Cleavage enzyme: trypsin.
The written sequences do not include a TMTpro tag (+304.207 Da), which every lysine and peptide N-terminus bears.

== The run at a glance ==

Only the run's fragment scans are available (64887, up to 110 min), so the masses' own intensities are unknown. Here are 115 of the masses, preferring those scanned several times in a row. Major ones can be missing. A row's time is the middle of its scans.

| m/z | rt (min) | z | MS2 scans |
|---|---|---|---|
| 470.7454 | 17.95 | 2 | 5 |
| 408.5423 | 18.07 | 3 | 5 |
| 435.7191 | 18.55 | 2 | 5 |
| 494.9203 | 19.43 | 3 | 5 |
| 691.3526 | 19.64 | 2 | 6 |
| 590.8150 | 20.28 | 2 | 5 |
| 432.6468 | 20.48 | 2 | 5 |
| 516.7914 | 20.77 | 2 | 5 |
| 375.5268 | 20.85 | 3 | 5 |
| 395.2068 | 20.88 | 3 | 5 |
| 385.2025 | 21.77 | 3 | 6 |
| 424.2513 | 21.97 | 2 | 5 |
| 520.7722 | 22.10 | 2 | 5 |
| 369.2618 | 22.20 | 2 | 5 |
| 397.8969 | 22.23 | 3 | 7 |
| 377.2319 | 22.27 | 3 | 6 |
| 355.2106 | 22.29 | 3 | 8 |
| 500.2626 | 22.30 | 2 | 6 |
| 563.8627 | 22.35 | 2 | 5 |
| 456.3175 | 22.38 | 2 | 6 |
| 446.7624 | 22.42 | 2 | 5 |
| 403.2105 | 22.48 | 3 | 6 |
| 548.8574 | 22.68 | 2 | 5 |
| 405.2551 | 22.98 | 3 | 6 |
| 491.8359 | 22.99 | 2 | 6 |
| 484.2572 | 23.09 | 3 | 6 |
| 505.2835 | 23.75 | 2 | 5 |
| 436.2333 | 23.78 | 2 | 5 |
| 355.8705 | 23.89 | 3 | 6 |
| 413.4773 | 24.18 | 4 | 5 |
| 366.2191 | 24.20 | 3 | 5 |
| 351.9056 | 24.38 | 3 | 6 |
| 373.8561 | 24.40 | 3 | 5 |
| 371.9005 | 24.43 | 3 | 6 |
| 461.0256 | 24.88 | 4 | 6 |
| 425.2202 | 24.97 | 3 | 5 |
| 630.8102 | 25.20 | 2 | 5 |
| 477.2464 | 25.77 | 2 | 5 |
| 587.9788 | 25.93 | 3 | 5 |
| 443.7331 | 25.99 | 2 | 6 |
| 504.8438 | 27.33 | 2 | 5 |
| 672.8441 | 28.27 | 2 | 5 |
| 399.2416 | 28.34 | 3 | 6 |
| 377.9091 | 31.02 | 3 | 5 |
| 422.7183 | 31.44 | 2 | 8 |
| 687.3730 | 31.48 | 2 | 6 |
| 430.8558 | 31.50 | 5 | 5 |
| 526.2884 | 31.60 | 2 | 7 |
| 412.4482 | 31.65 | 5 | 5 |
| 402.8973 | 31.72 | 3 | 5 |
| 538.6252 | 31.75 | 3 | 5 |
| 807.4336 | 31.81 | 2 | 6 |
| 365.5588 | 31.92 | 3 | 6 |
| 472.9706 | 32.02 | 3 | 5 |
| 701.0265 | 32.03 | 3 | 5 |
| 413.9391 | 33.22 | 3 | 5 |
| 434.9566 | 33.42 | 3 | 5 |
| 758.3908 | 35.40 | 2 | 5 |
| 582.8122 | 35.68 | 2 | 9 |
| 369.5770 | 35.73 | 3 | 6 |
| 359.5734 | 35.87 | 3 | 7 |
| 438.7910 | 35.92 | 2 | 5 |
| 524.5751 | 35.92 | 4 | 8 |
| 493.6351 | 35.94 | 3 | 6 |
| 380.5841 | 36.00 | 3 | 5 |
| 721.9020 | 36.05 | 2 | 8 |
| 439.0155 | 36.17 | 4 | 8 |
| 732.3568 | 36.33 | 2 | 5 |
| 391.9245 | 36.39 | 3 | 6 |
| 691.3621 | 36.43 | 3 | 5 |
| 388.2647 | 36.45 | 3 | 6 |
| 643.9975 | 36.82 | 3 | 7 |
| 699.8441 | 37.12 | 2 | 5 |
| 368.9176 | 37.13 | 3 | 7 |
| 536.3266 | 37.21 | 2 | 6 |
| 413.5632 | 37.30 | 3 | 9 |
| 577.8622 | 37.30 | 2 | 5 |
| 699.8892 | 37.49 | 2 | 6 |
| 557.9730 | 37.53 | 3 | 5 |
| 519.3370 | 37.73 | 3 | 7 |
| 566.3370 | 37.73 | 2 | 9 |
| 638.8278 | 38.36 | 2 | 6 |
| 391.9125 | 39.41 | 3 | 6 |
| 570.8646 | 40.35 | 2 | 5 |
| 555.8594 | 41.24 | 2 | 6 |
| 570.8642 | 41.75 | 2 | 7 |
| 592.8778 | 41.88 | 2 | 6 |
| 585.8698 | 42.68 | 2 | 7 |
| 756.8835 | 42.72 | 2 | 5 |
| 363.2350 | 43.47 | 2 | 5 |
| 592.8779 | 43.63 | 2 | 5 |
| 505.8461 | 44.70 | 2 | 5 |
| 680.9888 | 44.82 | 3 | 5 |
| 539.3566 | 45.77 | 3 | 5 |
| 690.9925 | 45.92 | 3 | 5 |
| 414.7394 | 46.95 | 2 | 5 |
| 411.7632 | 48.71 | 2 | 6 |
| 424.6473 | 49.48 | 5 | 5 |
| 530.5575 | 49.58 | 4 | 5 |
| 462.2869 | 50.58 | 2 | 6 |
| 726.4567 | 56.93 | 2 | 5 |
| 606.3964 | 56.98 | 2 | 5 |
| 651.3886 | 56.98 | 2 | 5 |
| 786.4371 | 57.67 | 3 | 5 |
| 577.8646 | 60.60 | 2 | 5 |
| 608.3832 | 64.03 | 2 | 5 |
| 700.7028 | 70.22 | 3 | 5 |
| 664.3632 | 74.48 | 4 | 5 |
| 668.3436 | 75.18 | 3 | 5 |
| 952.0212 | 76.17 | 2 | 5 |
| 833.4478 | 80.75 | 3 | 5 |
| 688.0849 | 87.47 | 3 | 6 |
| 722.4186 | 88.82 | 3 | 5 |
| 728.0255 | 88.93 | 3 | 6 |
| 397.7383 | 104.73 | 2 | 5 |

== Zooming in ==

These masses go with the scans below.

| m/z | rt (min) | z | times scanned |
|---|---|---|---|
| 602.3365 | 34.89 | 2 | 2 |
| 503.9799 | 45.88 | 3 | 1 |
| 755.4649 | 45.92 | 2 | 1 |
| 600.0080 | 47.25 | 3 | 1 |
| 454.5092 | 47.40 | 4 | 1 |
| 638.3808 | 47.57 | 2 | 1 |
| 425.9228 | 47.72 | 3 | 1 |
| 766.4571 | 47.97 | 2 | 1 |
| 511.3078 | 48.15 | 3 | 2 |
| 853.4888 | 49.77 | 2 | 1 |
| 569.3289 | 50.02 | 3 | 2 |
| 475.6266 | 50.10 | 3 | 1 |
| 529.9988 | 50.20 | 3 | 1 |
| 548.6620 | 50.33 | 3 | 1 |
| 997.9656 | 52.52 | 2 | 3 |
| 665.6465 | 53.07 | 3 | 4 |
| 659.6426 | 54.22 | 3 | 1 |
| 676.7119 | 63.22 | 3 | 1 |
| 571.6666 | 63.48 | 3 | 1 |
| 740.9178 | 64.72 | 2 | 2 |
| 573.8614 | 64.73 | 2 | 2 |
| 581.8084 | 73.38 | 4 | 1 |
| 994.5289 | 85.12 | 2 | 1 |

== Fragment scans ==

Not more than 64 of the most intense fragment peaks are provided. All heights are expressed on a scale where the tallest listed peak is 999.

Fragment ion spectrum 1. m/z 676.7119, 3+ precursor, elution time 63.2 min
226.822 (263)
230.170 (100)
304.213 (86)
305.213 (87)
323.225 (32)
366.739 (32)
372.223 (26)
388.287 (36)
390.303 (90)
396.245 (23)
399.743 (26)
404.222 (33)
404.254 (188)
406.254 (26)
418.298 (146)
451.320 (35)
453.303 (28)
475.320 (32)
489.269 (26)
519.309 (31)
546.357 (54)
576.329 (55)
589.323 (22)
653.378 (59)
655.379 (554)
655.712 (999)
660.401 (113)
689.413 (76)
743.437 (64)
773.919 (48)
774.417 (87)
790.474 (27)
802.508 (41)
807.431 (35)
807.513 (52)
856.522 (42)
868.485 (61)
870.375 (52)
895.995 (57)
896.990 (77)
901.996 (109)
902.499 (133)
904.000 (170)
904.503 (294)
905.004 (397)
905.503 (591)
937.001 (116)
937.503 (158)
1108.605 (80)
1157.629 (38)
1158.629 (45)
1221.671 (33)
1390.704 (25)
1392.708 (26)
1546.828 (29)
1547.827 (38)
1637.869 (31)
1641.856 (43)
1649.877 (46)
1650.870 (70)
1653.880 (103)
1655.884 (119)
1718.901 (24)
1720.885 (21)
Best hit: IGANM(+15.99)IWDAEKR, probability 99%
Interpreted peaks:
m/z 304.213: y2++
m/z 305.213: cleaved tag
m/z 390.303: a1
m/z 404.254: y4++
m/z 418.298: b1
m/z 475.320: b2
m/z 546.357: b3
m/z 655.379: precursor-CH4SO+++
m/z 655.712: precursor-CH4SO+++ isotope
m/z 660.401: b4
m/z 743.437: b5-CH4SO
m/z 790.474: y4-NH3
m/z 807.431: b5
m/z 856.522: b6-CH4SO
m/z 905.503: y5-NH3
m/z 1108.605: y6
m/z 1157.629: b8-CH4SO
m/z 1158.629: b8-CH4SO isotope
m/z 1546.828: y11-CH4SO
m/z 1547.827: y11-CH4SO isotope

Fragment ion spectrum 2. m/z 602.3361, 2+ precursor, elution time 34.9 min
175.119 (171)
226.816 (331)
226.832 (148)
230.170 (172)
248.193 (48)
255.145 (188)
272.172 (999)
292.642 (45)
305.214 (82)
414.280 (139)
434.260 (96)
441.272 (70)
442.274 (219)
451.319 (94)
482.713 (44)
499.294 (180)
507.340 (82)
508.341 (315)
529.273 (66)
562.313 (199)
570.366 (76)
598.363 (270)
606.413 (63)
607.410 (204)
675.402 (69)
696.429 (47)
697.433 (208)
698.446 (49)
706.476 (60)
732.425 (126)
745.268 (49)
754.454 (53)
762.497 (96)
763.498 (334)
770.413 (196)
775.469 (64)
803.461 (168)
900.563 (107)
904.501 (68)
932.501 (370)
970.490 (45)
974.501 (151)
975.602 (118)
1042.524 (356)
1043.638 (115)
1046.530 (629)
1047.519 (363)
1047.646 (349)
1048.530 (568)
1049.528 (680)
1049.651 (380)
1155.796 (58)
Best hit: EQIGAEPR, probability 99%
Interpreted peaks:
m/z 175.119: y1
m/z 255.145: y2-NH3
m/z 272.172: y2
m/z 305.214: cleaved tag
m/z 434.260: b1
m/z 529.273: y5
m/z 562.313: b2
m/z 675.402: b3
m/z 732.425: b4
m/z 770.413: y7
m/z 775.469: a5
m/z 803.461: b5
m/z 904.501: a6
m/z 932.501: b6

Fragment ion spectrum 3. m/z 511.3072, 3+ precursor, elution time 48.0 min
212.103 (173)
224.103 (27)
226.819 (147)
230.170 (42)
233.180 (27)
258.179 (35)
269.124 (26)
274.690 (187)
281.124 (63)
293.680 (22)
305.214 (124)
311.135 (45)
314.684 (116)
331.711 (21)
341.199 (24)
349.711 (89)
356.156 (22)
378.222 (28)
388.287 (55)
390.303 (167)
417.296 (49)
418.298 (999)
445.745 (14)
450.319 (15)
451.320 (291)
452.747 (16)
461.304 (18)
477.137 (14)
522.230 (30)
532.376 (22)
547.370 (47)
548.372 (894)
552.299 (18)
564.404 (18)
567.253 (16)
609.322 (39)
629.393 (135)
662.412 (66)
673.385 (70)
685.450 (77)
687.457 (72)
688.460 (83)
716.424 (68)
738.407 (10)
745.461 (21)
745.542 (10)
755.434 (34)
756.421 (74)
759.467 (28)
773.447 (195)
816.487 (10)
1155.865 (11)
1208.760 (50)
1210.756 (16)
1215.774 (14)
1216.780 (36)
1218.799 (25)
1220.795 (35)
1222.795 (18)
Best hit: IPNSGPNPK, probability 99%
Interpreted peaks:
m/z 212.103: int PN
m/z 269.124: int GPN
m/z 274.690: y2++
m/z 305.214: cleaved tag
m/z 331.711: y3++
m/z 356.156: int PNSG
m/z 390.303: a1
m/z 418.298: b1
m/z 451.320: y1
m/z 548.372: y2
m/z 567.253: int PNSGPN
m/z 629.393: b3
m/z 662.412: y3
m/z 716.424: b4
m/z 755.434: b5-H2O
m/z 756.421: b5-NH3
m/z 759.467: y4
m/z 773.447: b5
m/z 816.487: y5

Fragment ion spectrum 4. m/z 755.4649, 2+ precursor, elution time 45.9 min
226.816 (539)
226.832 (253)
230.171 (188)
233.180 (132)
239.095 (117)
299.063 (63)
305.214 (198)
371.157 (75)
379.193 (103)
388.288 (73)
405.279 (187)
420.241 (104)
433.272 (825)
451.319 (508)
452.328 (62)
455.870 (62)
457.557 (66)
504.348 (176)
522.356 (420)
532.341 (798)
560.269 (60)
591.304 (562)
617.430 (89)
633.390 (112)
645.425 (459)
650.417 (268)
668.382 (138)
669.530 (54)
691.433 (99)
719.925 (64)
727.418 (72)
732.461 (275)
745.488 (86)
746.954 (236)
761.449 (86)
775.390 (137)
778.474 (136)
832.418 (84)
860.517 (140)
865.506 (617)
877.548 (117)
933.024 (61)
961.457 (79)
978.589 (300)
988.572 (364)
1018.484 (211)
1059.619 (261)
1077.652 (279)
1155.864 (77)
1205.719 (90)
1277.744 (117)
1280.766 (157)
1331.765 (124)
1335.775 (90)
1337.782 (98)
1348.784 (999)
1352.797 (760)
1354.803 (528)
Best hit: QVLSQQAK, probability 99%
Interpreted peaks:
m/z 305.214: cleaved tag
m/z 405.279: a1
m/z 433.272: b1
m/z 451.319: y1
m/z 504.348: a2
m/z 522.356: y2
m/z 532.341: b2
m/z 617.430: a3
m/z 633.390: y3-NH3
m/z 645.425: b3
m/z 650.417: y3
m/z 732.461: b4
m/z 746.954: precursor-NH3++
m/z 761.449: y4-NH3
m/z 778.474: y4
m/z 860.517: b5
m/z 865.506: y5
m/z 978.589: y6
m/z 988.572: b6
m/z 1059.619: b7
m/z 1077.652: y7

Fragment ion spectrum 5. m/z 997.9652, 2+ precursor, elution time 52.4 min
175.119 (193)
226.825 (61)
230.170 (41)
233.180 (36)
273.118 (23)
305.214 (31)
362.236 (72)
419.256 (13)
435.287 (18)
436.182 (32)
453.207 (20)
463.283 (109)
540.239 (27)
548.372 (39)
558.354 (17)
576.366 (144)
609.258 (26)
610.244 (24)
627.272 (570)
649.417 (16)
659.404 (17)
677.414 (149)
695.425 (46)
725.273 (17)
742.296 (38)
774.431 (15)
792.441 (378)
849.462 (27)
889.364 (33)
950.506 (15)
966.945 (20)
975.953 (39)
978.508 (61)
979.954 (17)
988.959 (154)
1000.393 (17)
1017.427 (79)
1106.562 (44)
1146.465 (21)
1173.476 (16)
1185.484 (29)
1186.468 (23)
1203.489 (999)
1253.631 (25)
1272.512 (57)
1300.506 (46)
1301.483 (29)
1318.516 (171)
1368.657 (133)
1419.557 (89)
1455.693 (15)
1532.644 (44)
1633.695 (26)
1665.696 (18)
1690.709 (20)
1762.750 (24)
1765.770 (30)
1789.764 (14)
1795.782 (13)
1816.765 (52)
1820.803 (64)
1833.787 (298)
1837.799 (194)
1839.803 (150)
Best hit: GTLTN(+0.98)GEQFDSSYDR, probability 99%
Interpreted peaks:
m/z 175.119: y1
m/z 273.118: y2-NH3
m/z 305.214: cleaved tag
m/z 362.236: b1
m/z 435.287: a2
m/z 436.182: y3-NH3
m/z 453.207: y3
m/z 463.283: b2
m/z 540.239: y4
m/z 548.372: a3
m/z 558.354: b3-H2O
m/z 576.366: b3
m/z 609.258: y5-H2O
m/z 610.244: y5-NH3
m/z 627.272: y5
m/z 649.417: a4
m/z 659.404: b4-H2O
m/z 677.414: b4
m/z 725.273: y6-NH3
m/z 742.296: y6
m/z 774.431: b5-H2O
m/z 792.441: b5
m/z 849.462: b6
m/z 889.364: y7
m/z 950.506: a7
m/z 978.508: b7
m/z 988.959: precursor-H2O++
m/z 1000.393: y8-NH3
m/z 1017.427: y8
m/z 1106.562: b8
m/z 1146.465: y9
m/z 1185.484: y10-H2O
m/z 1186.468: y10-NH3
m/z 1203.489: y10
m/z 1253.631: b9
m/z 1300.506: y11-H2O
m/z 1301.483: y11-NH3
m/z 1318.516: y11
m/z 1368.657: b10
m/z 1419.557: y12
m/z 1455.693: b11
m/z 1532.644: y13
m/z 1633.695: y14
m/z 1820.803: b14

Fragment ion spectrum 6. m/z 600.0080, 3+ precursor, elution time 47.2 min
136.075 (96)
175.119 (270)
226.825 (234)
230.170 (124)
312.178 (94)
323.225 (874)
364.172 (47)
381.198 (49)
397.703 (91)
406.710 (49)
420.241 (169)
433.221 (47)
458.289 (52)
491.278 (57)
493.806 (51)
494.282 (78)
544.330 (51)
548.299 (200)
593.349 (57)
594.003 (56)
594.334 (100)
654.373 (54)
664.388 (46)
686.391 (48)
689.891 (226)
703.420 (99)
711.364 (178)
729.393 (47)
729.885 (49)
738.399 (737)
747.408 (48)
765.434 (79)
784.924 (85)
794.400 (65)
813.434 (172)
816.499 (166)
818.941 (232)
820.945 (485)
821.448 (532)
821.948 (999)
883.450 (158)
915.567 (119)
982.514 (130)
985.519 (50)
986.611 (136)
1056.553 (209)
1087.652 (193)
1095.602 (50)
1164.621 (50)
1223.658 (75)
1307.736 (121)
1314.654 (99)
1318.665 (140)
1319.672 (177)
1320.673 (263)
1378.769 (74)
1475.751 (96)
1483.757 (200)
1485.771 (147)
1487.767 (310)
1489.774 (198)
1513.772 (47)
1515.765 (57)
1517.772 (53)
Best hit: DQYEIRTHK, probability 90%
Interpreted peaks:
m/z 136.075: immonium Y
m/z 420.241: b1
m/z 544.330: y6++
m/z 548.299: b2
m/z 594.003: precursor-H2O+++
m/z 594.334: precursor-NH3+++
m/z 689.891: y8++
m/z 711.364: b3
m/z 1087.652: y6
m/z 1378.769: y8

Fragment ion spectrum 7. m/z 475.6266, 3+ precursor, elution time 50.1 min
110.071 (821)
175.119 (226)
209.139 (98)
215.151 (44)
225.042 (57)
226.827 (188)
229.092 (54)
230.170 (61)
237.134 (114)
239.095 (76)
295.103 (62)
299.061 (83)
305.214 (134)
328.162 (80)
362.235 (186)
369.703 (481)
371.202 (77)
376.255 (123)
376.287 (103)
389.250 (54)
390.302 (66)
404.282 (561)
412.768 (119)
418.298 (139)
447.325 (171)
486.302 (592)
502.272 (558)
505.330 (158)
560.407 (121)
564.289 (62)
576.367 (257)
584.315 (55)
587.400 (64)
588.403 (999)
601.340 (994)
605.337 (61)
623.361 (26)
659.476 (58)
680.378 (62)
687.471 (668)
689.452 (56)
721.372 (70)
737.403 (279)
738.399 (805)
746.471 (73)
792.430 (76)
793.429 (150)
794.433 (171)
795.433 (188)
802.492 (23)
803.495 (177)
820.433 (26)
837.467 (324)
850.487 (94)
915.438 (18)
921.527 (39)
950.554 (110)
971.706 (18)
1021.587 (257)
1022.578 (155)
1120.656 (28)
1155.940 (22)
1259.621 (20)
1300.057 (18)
Best hit: VAIVHVNNVR, probability 99%
Interpreted peaks:
m/z 110.071: immonium H
m/z 175.119: y1
m/z 209.139: int VH-CO
m/z 229.092: int NN
m/z 237.134: int VH
m/z 305.214: cleaved tag
m/z 328.162: int VNN
m/z 369.703: y6++
m/z 371.202: y3-NH3
m/z 376.287: a1
m/z 404.282: b1
m/z 412.768: b5++
m/z 447.325: a2
m/z 502.272: y4
m/z 560.407: a3
m/z 584.315: y5-NH3
m/z 588.403: b3
m/z 601.340: y5
m/z 659.476: a4
m/z 687.471: b4
m/z 721.372: y6-NH3
m/z 738.399: y6
m/z 820.433: y7-NH3
m/z 837.467: y7
m/z 950.554: y8
m/z 1021.587: y9
Probable second peptide in the scan: VTALGGHPTLR/3 at m/z 475.95, with y3 389.250, y4 486.302, b2 505.330, b3 576.367, y5 623.361, y6 680.378, b4 689.452, y7 737.403, b5 746.471, b6 803.495, y8 850.487, y9 921.527, y10 1022.578

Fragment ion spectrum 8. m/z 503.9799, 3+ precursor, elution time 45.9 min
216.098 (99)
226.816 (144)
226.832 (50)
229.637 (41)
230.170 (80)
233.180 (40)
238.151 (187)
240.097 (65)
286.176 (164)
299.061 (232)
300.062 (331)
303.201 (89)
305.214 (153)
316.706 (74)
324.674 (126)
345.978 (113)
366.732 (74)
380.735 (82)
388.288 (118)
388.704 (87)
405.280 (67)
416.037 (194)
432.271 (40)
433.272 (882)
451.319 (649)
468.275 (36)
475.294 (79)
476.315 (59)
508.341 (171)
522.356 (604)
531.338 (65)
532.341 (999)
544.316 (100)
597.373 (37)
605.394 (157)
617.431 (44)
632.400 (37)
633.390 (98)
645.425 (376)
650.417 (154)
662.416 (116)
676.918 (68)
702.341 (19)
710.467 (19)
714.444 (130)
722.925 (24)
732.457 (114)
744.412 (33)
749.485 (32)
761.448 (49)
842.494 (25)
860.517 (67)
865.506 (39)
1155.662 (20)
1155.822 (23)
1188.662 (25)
The same neutral mass as scan 4, in a different charge state and at about the same time. The peaks in common include that scan's b2, b3, b4, b5, y1, y2, y3 and y5.
Best hit: QVLSQQAK, probability 99%
Interpreted peaks:
m/z 216.098: int SQ
m/z 305.214: cleaved tag
m/z 405.280: a1
m/z 433.272: b1
m/z 451.319: y1
m/z 522.356: y2
m/z 532.341: b2
m/z 617.431: a3
m/z 632.400: y3-H2O
m/z 633.390: y3-NH3
m/z 645.425: b3
m/z 650.417: y3
m/z 714.444: b4-H2O
m/z 732.457: b4
m/z 761.448: y4-NH3
m/z 860.517: b5
m/z 865.506: y5

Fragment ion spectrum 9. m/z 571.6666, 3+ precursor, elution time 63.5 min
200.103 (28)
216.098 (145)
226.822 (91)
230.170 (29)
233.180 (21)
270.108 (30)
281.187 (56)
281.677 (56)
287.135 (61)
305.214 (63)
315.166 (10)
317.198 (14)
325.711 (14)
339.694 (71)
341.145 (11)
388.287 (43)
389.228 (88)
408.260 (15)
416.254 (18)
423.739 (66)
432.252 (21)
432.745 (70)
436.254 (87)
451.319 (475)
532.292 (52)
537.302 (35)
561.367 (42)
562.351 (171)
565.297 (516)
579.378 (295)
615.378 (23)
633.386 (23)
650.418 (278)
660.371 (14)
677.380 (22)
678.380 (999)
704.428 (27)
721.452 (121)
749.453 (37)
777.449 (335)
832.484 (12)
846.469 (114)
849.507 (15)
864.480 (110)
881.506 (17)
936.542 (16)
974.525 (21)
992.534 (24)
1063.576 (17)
Best hit: MELVSQAAQK, probability 99%
Interpreted peaks:
m/z 200.103: int QA
m/z 216.098: int SQ
m/z 281.677: y2-NH3++
m/z 287.135: int SQA
m/z 305.214: cleaved tag
m/z 315.166: int VSQ
m/z 317.198: y3-NH3++
m/z 325.711: y3++
m/z 408.260: a1
m/z 436.254: b1
m/z 451.319: y1
m/z 537.302: a2
m/z 561.367: y2-H2O
m/z 562.351: y2-NH3
m/z 565.297: b2
m/z 579.378: y2
m/z 633.386: y3-NH3
m/z 650.418: y3
m/z 660.371: b3-H2O
m/z 678.380: b3
m/z 704.428: y4-NH3
m/z 721.452: y4
m/z 749.453: a4
m/z 777.449: b4
m/z 832.484: y5-NH3
m/z 846.469: b5-H2O
m/z 849.507: y5
m/z 864.480: b5
m/z 936.542: y6
m/z 974.525: b6-H2O
m/z 992.534: b6
m/z 1063.576: b7

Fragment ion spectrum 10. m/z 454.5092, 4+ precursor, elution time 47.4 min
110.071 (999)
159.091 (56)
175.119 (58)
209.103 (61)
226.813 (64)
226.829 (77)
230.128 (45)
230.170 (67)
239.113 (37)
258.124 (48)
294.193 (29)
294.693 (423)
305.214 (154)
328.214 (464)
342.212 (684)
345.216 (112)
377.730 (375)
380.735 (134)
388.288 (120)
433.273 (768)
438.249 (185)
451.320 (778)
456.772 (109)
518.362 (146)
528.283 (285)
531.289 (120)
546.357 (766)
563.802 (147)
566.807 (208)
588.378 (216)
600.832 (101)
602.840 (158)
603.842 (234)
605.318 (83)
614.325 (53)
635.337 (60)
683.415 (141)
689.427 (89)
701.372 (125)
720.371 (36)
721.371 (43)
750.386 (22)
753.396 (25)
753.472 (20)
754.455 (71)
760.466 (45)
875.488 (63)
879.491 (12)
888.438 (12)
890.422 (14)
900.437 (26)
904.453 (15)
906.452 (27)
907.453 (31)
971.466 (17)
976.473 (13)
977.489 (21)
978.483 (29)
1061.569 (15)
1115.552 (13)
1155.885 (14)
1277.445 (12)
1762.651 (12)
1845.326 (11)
Best hit: QLHAWN(+0.98)ATHK, probability 99%
Interpreted peaks:
m/z 110.071: immonium H
m/z 159.091: immonium W
m/z 209.103: int HA
m/z 230.128: int AW-CO
m/z 239.113: int TH
m/z 258.124: int AW
m/z 294.693: y2++
m/z 305.214: cleaved tag
m/z 342.212: b3++
m/z 345.216: y3++
m/z 377.730: b4++
m/z 380.735: y4++
m/z 433.273: b1
m/z 438.249: y5++
m/z 451.320: y1
m/z 518.362: a2
m/z 528.283: b6++
m/z 531.289: y6++
m/z 546.357: b2
m/z 563.802: b7++
m/z 566.807: y7++
m/z 588.378: y2
m/z 605.318: b8-H2O++
m/z 614.325: b8++
m/z 635.337: y8++
m/z 683.415: b3
m/z 689.427: y3
m/z 754.455: b4
m/z 760.466: y4
m/z 875.488: y5
m/z 1061.569: y6

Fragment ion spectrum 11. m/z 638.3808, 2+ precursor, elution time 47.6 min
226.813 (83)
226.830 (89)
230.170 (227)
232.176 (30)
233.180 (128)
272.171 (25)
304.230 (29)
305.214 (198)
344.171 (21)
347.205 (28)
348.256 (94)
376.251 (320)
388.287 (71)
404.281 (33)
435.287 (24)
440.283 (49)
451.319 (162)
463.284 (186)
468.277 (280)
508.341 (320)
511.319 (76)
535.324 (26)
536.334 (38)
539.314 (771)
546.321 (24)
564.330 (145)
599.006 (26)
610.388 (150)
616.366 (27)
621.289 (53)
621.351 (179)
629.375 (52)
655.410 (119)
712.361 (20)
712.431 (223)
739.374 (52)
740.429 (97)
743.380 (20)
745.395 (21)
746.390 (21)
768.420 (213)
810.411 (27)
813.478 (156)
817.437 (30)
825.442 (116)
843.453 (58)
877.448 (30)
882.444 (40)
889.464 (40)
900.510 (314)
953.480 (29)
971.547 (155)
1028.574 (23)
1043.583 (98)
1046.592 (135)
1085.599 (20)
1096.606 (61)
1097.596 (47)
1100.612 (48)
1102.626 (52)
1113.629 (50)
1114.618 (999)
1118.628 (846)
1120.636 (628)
Best hit: ASTGFGK, probability 99%
Interpreted peaks:
m/z 305.214: cleaved tag
m/z 348.256: a1
m/z 376.251: b1
m/z 435.287: a2
m/z 451.319: y1
m/z 463.284: b2
m/z 508.341: y2
m/z 536.334: a3
m/z 546.321: b3-H2O
m/z 564.330: b3
m/z 621.351: b4
m/z 629.375: precursor-H2O++
m/z 655.410: y3
m/z 712.431: y4
m/z 740.429: a5
m/z 768.420: b5
m/z 813.478: y5
m/z 825.442: b6
m/z 900.510: y6

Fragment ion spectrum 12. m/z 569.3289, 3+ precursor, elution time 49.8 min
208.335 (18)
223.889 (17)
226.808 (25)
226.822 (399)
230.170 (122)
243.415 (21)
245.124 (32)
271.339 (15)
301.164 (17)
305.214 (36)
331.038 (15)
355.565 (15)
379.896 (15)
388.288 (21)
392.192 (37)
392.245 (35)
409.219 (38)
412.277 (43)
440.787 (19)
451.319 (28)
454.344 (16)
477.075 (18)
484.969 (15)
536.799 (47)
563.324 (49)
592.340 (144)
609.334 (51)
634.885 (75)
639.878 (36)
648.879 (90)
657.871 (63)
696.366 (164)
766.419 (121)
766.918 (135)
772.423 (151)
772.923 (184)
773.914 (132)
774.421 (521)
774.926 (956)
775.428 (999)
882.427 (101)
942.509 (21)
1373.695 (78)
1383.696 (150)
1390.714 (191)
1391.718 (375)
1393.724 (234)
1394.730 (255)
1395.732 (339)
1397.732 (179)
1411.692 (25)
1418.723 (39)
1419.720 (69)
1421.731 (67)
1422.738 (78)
Best hit: SKGESSLFSR, probability 90%
Interpreted peaks:
m/z 245.124: y2-NH3
m/z 305.214: cleaved tag
m/z 392.192: y3-NH3
m/z 392.245: b1
m/z 409.219: y3
m/z 563.324: precursor-H2O+++
m/z 609.334: y5
m/z 657.871: y9++
m/z 696.366: y6
m/z 882.427: y8

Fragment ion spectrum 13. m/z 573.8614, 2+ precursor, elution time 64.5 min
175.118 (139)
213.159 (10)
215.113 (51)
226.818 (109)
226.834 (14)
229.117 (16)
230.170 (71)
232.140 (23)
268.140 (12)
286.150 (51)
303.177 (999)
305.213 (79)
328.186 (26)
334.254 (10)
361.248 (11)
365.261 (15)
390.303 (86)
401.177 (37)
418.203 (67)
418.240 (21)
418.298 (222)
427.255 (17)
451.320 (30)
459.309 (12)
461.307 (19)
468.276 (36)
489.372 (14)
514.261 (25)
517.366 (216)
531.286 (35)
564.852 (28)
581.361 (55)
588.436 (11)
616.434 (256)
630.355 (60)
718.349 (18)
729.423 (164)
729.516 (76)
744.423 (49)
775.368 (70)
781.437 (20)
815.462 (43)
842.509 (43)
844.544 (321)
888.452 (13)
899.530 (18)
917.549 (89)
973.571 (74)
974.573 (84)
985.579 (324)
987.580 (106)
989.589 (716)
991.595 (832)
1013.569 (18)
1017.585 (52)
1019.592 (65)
Best hit: IVVLDAGR, probability 99%
Interpreted peaks:
m/z 175.118: y1
m/z 213.159: int VL
m/z 215.113: y2-NH3
m/z 229.117: int LD
m/z 232.140: y2
m/z 286.150: y3-NH3
m/z 303.177: y3
m/z 305.213: cleaved tag
m/z 328.186: int VLD
m/z 390.303: a1
m/z 401.177: y4-NH3
m/z 418.203: y4
m/z 418.298: b1
m/z 427.255: int VVLD
m/z 489.372: a2
m/z 514.261: y5-NH3
m/z 517.366: b2
m/z 531.286: y5
m/z 564.852: precursor-H2O++
m/z 588.436: a3
m/z 616.434: b3
m/z 630.355: y6
m/z 729.423: y7
m/z 729.516: b4
m/z 844.544: b5

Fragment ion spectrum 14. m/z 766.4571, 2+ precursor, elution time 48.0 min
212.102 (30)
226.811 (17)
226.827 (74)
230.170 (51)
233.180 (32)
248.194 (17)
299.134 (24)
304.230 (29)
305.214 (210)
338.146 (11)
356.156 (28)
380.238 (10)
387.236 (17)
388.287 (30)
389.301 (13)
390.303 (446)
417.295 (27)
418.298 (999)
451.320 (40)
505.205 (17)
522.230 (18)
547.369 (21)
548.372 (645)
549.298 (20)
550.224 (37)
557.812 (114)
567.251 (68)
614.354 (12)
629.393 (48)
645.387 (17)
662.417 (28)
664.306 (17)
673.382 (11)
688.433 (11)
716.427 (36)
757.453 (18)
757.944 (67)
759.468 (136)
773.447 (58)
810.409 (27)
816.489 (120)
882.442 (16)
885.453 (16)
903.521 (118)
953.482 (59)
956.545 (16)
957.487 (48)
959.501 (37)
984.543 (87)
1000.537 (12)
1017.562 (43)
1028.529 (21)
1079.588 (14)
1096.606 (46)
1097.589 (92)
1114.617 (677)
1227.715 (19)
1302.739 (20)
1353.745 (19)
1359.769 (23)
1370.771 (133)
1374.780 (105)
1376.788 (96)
Same neutral mass as scan 3, at another charge and at about the same time. Shared peaks include scan 3's b3, b4, b5, y1, y2, y3, y4 and y5.
Best hit: IPNSGPNPK, probability 99%
Interpreted peaks:
m/z 212.102: int PN
m/z 299.134: int PNS
m/z 305.214: cleaved tag
m/z 356.156: int PNSG
m/z 380.238: y4++
m/z 390.303: a1
m/z 418.298: b1
m/z 451.320: y1
m/z 548.372: y2
m/z 549.298: y8-NH3++
m/z 557.812: y8++
m/z 567.251: int PNSGPN
m/z 629.393: b3
m/z 645.387: y3-NH3
m/z 662.417: y3
m/z 688.433: a4
m/z 716.427: b4
m/z 757.453: precursor-H2O++
m/z 757.944: precursor-NH3++
m/z 759.468: y4
m/z 773.447: b5
m/z 816.489: y5
m/z 903.521: y6
m/z 956.545: a7
m/z 984.543: b7
m/z 1000.537: y7-NH3
m/z 1017.562: y7
m/z 1096.606: y8-H2O
m/z 1097.589: y8-NH3
m/z 1114.617: y8

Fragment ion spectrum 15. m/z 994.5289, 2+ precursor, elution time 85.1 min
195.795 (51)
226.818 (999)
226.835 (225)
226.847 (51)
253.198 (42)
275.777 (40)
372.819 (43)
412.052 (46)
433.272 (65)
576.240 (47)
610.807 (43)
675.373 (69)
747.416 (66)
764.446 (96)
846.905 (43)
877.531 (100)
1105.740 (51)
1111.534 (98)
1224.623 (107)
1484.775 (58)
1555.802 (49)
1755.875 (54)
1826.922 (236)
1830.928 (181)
Best hit: GAAGNYSGEIPFFVVR, probability 85% / other, probability 15%
Interpreted peaks:
m/z 433.272: b2
m/z 675.373: b5
m/z 747.416: y6-NH3
m/z 764.446: y6
m/z 877.531: y7
m/z 1111.534: b9
m/z 1224.623: b10
m/z 1484.775: y13
m/z 1555.802: y14

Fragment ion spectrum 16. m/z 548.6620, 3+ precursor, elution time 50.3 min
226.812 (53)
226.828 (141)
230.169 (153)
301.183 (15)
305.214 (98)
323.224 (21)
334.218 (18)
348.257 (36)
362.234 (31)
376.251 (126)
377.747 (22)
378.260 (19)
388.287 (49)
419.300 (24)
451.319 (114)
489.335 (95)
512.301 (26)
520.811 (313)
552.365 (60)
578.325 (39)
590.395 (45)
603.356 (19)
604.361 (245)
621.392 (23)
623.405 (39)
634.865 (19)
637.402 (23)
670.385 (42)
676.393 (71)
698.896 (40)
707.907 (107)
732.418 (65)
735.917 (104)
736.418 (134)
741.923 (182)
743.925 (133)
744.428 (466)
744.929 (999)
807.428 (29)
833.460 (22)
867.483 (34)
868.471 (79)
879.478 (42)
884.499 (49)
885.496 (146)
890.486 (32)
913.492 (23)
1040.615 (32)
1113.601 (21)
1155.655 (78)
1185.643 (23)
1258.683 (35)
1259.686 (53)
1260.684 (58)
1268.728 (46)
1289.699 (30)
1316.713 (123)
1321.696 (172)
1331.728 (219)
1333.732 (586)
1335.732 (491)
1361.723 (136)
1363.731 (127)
Best hit: ALDQTGFKR, probability 99%
Interpreted peaks:
m/z 305.214: cleaved tag
m/z 348.257: a1
m/z 376.251: b1
m/z 377.747: y3++
m/z 489.335: b2
m/z 512.301: y6-NH3++
m/z 520.811: y6++
m/z 578.325: y7++
m/z 590.395: y2-NH3
m/z 604.361: b3
m/z 634.865: y8++
m/z 732.418: b4
m/z 833.460: b5
m/z 890.486: b6
m/z 1040.615: y6
m/z 1155.655: y7
m/z 1268.728: y8

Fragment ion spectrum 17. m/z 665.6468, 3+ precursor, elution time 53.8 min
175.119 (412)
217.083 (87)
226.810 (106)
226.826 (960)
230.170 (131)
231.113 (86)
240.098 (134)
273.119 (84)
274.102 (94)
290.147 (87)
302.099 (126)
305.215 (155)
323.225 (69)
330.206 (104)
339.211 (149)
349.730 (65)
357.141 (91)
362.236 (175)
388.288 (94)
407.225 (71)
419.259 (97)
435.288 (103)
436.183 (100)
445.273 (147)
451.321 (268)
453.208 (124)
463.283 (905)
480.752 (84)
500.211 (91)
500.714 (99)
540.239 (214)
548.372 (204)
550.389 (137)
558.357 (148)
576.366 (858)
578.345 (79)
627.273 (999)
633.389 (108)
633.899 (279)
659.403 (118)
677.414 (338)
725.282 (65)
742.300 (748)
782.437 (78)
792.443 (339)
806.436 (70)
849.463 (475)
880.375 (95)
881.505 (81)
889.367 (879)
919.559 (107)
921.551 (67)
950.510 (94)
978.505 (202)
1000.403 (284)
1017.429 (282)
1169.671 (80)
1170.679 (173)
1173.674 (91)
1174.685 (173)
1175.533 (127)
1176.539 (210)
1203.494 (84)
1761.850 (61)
Same neutral mass as scan 5, at another charge. Shared peaks include that scan's y1, y3, y4, y5, y6, y7, y8 and y10.
Best hit: GTLTN(+0.98)GEQFDSSYDR, probability 99%
Interpreted peaks:
m/z 175.119: y1
m/z 217.083: int TN(+0.98)
m/z 273.119: y2-NH3
m/z 274.102: int TN(+0.98)G
m/z 290.147: y2
m/z 302.099: int N(+0.98)GE
m/z 305.215: cleaved tag
m/z 362.236: b1
m/z 435.288: a2
m/z 436.183: y3-NH3
m/z 445.273: b2-H2O
m/z 453.208: y3
m/z 463.283: b2
m/z 500.211: y8-H2O++
m/z 500.714: y8-H2O++ isotope
m/z 540.239: y4
m/z 548.372: a3
m/z 558.357: b3-H2O
m/z 576.366: b3
m/z 627.273: y5
m/z 659.403: b4-H2O
m/z 677.414: b4
m/z 742.300: y6
m/z 792.443: b5
m/z 849.463: b6
m/z 889.367: y7
m/z 950.510: a7
m/z 978.505: b7
m/z 1000.403: y8-NH3
m/z 1017.429: y8
m/z 1203.494: y10

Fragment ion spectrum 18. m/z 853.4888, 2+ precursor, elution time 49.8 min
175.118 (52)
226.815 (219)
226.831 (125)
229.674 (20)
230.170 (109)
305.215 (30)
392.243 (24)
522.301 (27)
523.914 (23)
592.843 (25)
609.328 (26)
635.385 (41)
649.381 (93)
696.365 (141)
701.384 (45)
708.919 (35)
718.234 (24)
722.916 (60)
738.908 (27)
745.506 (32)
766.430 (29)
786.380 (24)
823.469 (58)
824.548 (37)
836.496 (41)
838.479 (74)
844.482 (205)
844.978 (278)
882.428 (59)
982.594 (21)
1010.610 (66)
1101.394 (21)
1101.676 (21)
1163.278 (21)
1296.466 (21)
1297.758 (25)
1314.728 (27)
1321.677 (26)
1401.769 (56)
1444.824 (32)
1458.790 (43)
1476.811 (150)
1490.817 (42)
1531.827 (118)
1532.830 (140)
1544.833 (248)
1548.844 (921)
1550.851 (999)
Same neutral mass as scan 12, in a different charge state and at about the same time. Shared peaks include that scan's b1, y5, y6 and y8.
Best hit: SKGESSLFSR, probability 99%
Interpreted peaks:
m/z 175.118: y1
m/z 305.215: cleaved tag
m/z 392.243: b1
m/z 522.301: y4
m/z 592.843: b6++
m/z 609.328: y5
m/z 649.381: b7++
m/z 696.365: y6
m/z 722.916: b8++
m/z 766.430: b9++
m/z 824.548: b2
m/z 844.482: precursor-H2O++
m/z 844.978: precursor-NH3++
m/z 882.428: y8
m/z 1010.610: b4
m/z 1297.758: b7
m/z 1314.728: y9
m/z 1444.824: b8

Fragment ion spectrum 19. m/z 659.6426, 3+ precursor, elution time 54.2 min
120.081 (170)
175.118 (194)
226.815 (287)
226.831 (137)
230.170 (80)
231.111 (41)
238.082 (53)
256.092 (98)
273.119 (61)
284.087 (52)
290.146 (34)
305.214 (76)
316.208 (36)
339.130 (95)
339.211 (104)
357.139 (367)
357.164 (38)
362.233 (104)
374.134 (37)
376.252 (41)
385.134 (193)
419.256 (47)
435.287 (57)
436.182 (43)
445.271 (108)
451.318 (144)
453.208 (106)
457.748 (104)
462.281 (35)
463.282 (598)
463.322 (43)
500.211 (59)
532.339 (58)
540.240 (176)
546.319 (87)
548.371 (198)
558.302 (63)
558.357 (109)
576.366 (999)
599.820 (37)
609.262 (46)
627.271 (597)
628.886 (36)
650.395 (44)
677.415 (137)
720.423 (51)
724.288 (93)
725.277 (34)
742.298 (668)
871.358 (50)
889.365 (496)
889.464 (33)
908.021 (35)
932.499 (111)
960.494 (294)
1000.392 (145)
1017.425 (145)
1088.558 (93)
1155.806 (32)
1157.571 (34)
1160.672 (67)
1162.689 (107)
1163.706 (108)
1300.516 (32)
Relative to scan 5, this peptide measures about 18.01 Da lighter. Recurring here: scan 5's b4, y1, y3, y4, y5, y6, y7 and y8. Shifted by that mass: scan 5's b7 to 960.494, b8 to 1088.558.
Best hit: GTLTN(-17.03)GEQFDSSYDR, probability 70% / other, probability 30%
Interpreted peaks:
m/z 120.081: immonium F
m/z 175.118: y1
m/z 238.082: int TN(-17.03)G-H2O
m/z 256.092: int TN(-17.03)G
m/z 273.119: y2-NH3
m/z 284.087: int N(-17.03)GE
m/z 290.146: y2
m/z 305.214: cleaved tag
m/z 362.233: b1
m/z 385.134: int TN(-17.03)GE
m/z 435.287: a2
m/z 436.182: y3-NH3
m/z 445.271: b2-H2O
m/z 453.208: y3
m/z 463.282: b2
m/z 500.211: y8-H2O++
m/z 540.240: y4
m/z 548.371: a3
m/z 558.357: b3-H2O
m/z 576.366: b3
m/z 609.262: y5-H2O
m/z 627.271: y5
m/z 677.415: b4
m/z 724.288: y6-H2O
m/z 725.277: y6-NH3
m/z 742.298: y6
m/z 871.358: y7-H2O
m/z 889.365: y7
m/z 932.499: a7
m/z 960.494: b7
m/z 1000.392: y8-NH3
m/z 1017.425: y8
m/z 1088.558: b8

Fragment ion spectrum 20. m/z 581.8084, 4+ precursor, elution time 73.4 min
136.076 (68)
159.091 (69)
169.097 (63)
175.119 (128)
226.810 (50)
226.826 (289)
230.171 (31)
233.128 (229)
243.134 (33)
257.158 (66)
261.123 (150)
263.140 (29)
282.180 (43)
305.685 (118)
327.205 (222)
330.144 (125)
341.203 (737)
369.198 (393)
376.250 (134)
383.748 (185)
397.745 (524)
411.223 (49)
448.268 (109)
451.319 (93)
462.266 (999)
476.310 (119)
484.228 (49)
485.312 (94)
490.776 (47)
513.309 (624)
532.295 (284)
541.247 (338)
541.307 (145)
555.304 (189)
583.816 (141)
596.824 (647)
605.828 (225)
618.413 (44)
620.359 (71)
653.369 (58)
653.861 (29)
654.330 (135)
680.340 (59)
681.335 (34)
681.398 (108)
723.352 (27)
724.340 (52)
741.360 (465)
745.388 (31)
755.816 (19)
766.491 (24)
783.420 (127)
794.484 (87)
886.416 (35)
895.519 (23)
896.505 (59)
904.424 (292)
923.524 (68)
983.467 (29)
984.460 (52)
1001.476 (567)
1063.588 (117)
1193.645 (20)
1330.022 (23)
Best hit: AHPAIEWTIPYSLGDGHR, probability 99%
Interpreted peaks:
m/z 136.076: immonium Y
m/z 159.091: immonium W
m/z 169.097: int PA
m/z 175.119: y1
m/z 233.128: int PY-CO
m/z 243.134: int IE
m/z 257.158: b2++
m/z 261.123: int PY
m/z 282.180: int PAI
m/z 305.685: b3++
m/z 341.203: b4++
m/z 369.198: y3
m/z 376.250: b1
m/z 397.745: b5++
m/z 411.223: int PAIE
m/z 462.266: b6++
m/z 484.228: y4
m/z 485.312: a2
m/z 513.309: b2
m/z 541.247: y5
m/z 555.304: b7++
m/z 596.824: b8-H2O++
m/z 605.828: b8++
m/z 653.369: b9-H2O++
m/z 654.330: y6
m/z 681.398: b4
m/z 723.352: y7-H2O
m/z 724.340: y7-NH3
m/z 741.360: y7
m/z 766.491: a5
m/z 783.420: b11-H2O++
m/z 794.484: b5
m/z 886.416: y8-H2O
m/z 904.424: y8
m/z 923.524: b6
m/z 983.467: y9-H2O
m/z 1001.476: y9

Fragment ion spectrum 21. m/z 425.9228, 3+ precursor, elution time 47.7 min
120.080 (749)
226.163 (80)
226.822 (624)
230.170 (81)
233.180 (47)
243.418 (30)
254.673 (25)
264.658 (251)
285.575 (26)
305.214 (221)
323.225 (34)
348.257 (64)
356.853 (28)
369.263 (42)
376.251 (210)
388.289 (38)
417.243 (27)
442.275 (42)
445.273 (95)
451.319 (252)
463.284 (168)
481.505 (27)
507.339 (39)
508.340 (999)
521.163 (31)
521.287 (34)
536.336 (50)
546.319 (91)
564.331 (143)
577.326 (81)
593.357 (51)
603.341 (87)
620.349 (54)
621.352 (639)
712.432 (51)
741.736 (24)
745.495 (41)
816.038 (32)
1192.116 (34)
Same neutral mass as scan 11, at another charge and at about the same time. Shared peaks include that scan's b1, b2, b3, b4, y1, y2 and y4.
Best hit: ASTGFGK, probability 99%
Interpreted peaks:
m/z 120.080: immonium F
m/z 226.163: y1++
m/z 254.673: y2++
m/z 305.214: cleaved tag
m/z 348.257: a1
m/z 376.251: b1
m/z 445.273: b2-H2O
m/z 451.319: y1
m/z 463.284: b2
m/z 508.340: y2
m/z 536.336: a3
m/z 546.319: b3-H2O
m/z 564.331: b3
m/z 593.357: a4
m/z 603.341: b4-H2O
m/z 621.352: b4
m/z 712.432: y4

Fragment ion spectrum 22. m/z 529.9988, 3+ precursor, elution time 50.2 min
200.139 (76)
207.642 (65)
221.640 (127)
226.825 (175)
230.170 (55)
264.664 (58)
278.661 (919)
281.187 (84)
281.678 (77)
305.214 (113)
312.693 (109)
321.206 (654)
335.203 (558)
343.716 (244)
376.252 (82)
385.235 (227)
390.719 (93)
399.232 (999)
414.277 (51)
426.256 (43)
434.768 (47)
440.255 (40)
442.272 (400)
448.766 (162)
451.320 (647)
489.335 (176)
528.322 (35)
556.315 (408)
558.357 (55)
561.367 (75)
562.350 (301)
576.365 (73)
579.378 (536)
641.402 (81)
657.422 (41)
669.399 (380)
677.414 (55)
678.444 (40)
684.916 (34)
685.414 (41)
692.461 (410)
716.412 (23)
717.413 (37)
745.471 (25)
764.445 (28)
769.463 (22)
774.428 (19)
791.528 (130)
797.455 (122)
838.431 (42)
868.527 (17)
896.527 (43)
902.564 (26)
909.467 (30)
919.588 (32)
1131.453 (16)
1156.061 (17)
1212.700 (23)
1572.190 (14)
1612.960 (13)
Best hit: HNIQVLQK, probability 99%
Interpreted peaks:
m/z 221.640: b1++
m/z 278.661: b2++
m/z 281.678: y2-NH3++
m/z 305.214: cleaved tag
m/z 335.203: b3++
m/z 390.719: b4-NH3++
m/z 399.232: b4++
m/z 414.277: a1
m/z 440.255: b5-NH3++
m/z 442.272: b1
m/z 448.766: b5++
m/z 451.320: y1
m/z 528.322: a2
m/z 556.315: b2
m/z 561.367: y2-H2O
m/z 562.350: y2-NH3
m/z 579.378: y2
m/z 641.402: a3
m/z 669.399: b3
m/z 692.461: y3
m/z 769.463: a4
m/z 791.528: y4
m/z 797.455: b4
m/z 868.527: a5
m/z 896.527: b5
m/z 902.564: y5-NH3
m/z 919.588: y5
Probable second peptide in the scan: ALSM(+15.99)DAVQK/3 at m/z 529.64, with b2 489.335, b3 576.365, y3 678.444, b5 838.431, b6 909.467

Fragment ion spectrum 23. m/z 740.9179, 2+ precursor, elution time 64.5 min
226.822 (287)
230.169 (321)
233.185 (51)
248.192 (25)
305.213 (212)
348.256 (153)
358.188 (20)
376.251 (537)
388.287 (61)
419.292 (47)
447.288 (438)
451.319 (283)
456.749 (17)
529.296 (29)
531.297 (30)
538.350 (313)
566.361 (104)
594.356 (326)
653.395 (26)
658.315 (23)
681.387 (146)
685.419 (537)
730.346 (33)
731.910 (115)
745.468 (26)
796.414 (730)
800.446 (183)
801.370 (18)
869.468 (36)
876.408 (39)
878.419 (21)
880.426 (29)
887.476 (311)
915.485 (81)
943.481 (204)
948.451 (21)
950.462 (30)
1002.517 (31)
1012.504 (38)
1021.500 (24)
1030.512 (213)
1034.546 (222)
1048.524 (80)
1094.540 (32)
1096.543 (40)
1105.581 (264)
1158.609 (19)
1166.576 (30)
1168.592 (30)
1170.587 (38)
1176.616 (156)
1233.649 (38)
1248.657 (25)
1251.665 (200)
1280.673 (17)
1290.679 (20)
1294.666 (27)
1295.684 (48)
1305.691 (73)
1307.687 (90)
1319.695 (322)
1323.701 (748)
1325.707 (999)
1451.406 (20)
Best hit: AAFSDFSK, probability 99%
Interpreted peaks:
m/z 305.213: cleaved tag
m/z 348.256: a1
m/z 376.251: b1
m/z 419.292: a2
m/z 447.288: b2
m/z 451.319: y1
m/z 538.350: y2
m/z 566.361: a3
m/z 594.356: b3
m/z 653.395: a4
m/z 681.387: b4
m/z 685.419: y3
m/z 731.910: precursor-H2O++
m/z 796.414: b5
m/z 800.446: y4
m/z 869.468: y5-H2O
m/z 887.476: y5
m/z 915.485: a6
m/z 943.481: b6
m/z 1002.517: a7
m/z 1012.504: b7-H2O
m/z 1030.512: b7
m/z 1034.546: y6
m/z 1105.581: y7

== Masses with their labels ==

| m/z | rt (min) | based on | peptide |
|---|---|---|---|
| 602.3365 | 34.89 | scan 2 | EQIGAEPR |
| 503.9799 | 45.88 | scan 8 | QVLSQQAK |
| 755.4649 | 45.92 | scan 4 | QVLSQQAK |
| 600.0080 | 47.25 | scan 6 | DQYEIRTHK |
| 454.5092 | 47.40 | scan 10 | QLHAWN(+0.98)ATHK |
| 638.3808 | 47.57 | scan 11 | ASTGFGK |
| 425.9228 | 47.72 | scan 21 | ASTGFGK |
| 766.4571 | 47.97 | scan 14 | IPNSGPNPK |
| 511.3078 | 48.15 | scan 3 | IPNSGPNPK |
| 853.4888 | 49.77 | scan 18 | SKGESSLFSR |
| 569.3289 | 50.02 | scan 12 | SKGESSLFSR |
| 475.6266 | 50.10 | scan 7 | VAIVHVNNVR |
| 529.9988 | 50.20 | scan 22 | HNIQVLQK |
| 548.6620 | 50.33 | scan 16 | ALDQTGFKR |
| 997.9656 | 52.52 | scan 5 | GTLTN(+0.98)GEQFDSSYDR |
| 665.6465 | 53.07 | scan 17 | GTLTN(+0.98)GEQFDSSYDR |
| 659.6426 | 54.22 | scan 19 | GTLTN(-17.03)GEQFDSSYDR (uncertain) |
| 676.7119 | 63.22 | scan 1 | IGANM(+15.99)IWDAEKR |
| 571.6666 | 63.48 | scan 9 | MELVSQAAQK |
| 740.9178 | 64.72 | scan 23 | AAFSDFSK |
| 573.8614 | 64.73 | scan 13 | IVVLDAGR |
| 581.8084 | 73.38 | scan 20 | AHPAIEWTIPYSLGDGHR |
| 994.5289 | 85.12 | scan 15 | GAAGNYSGEIPFFVVR |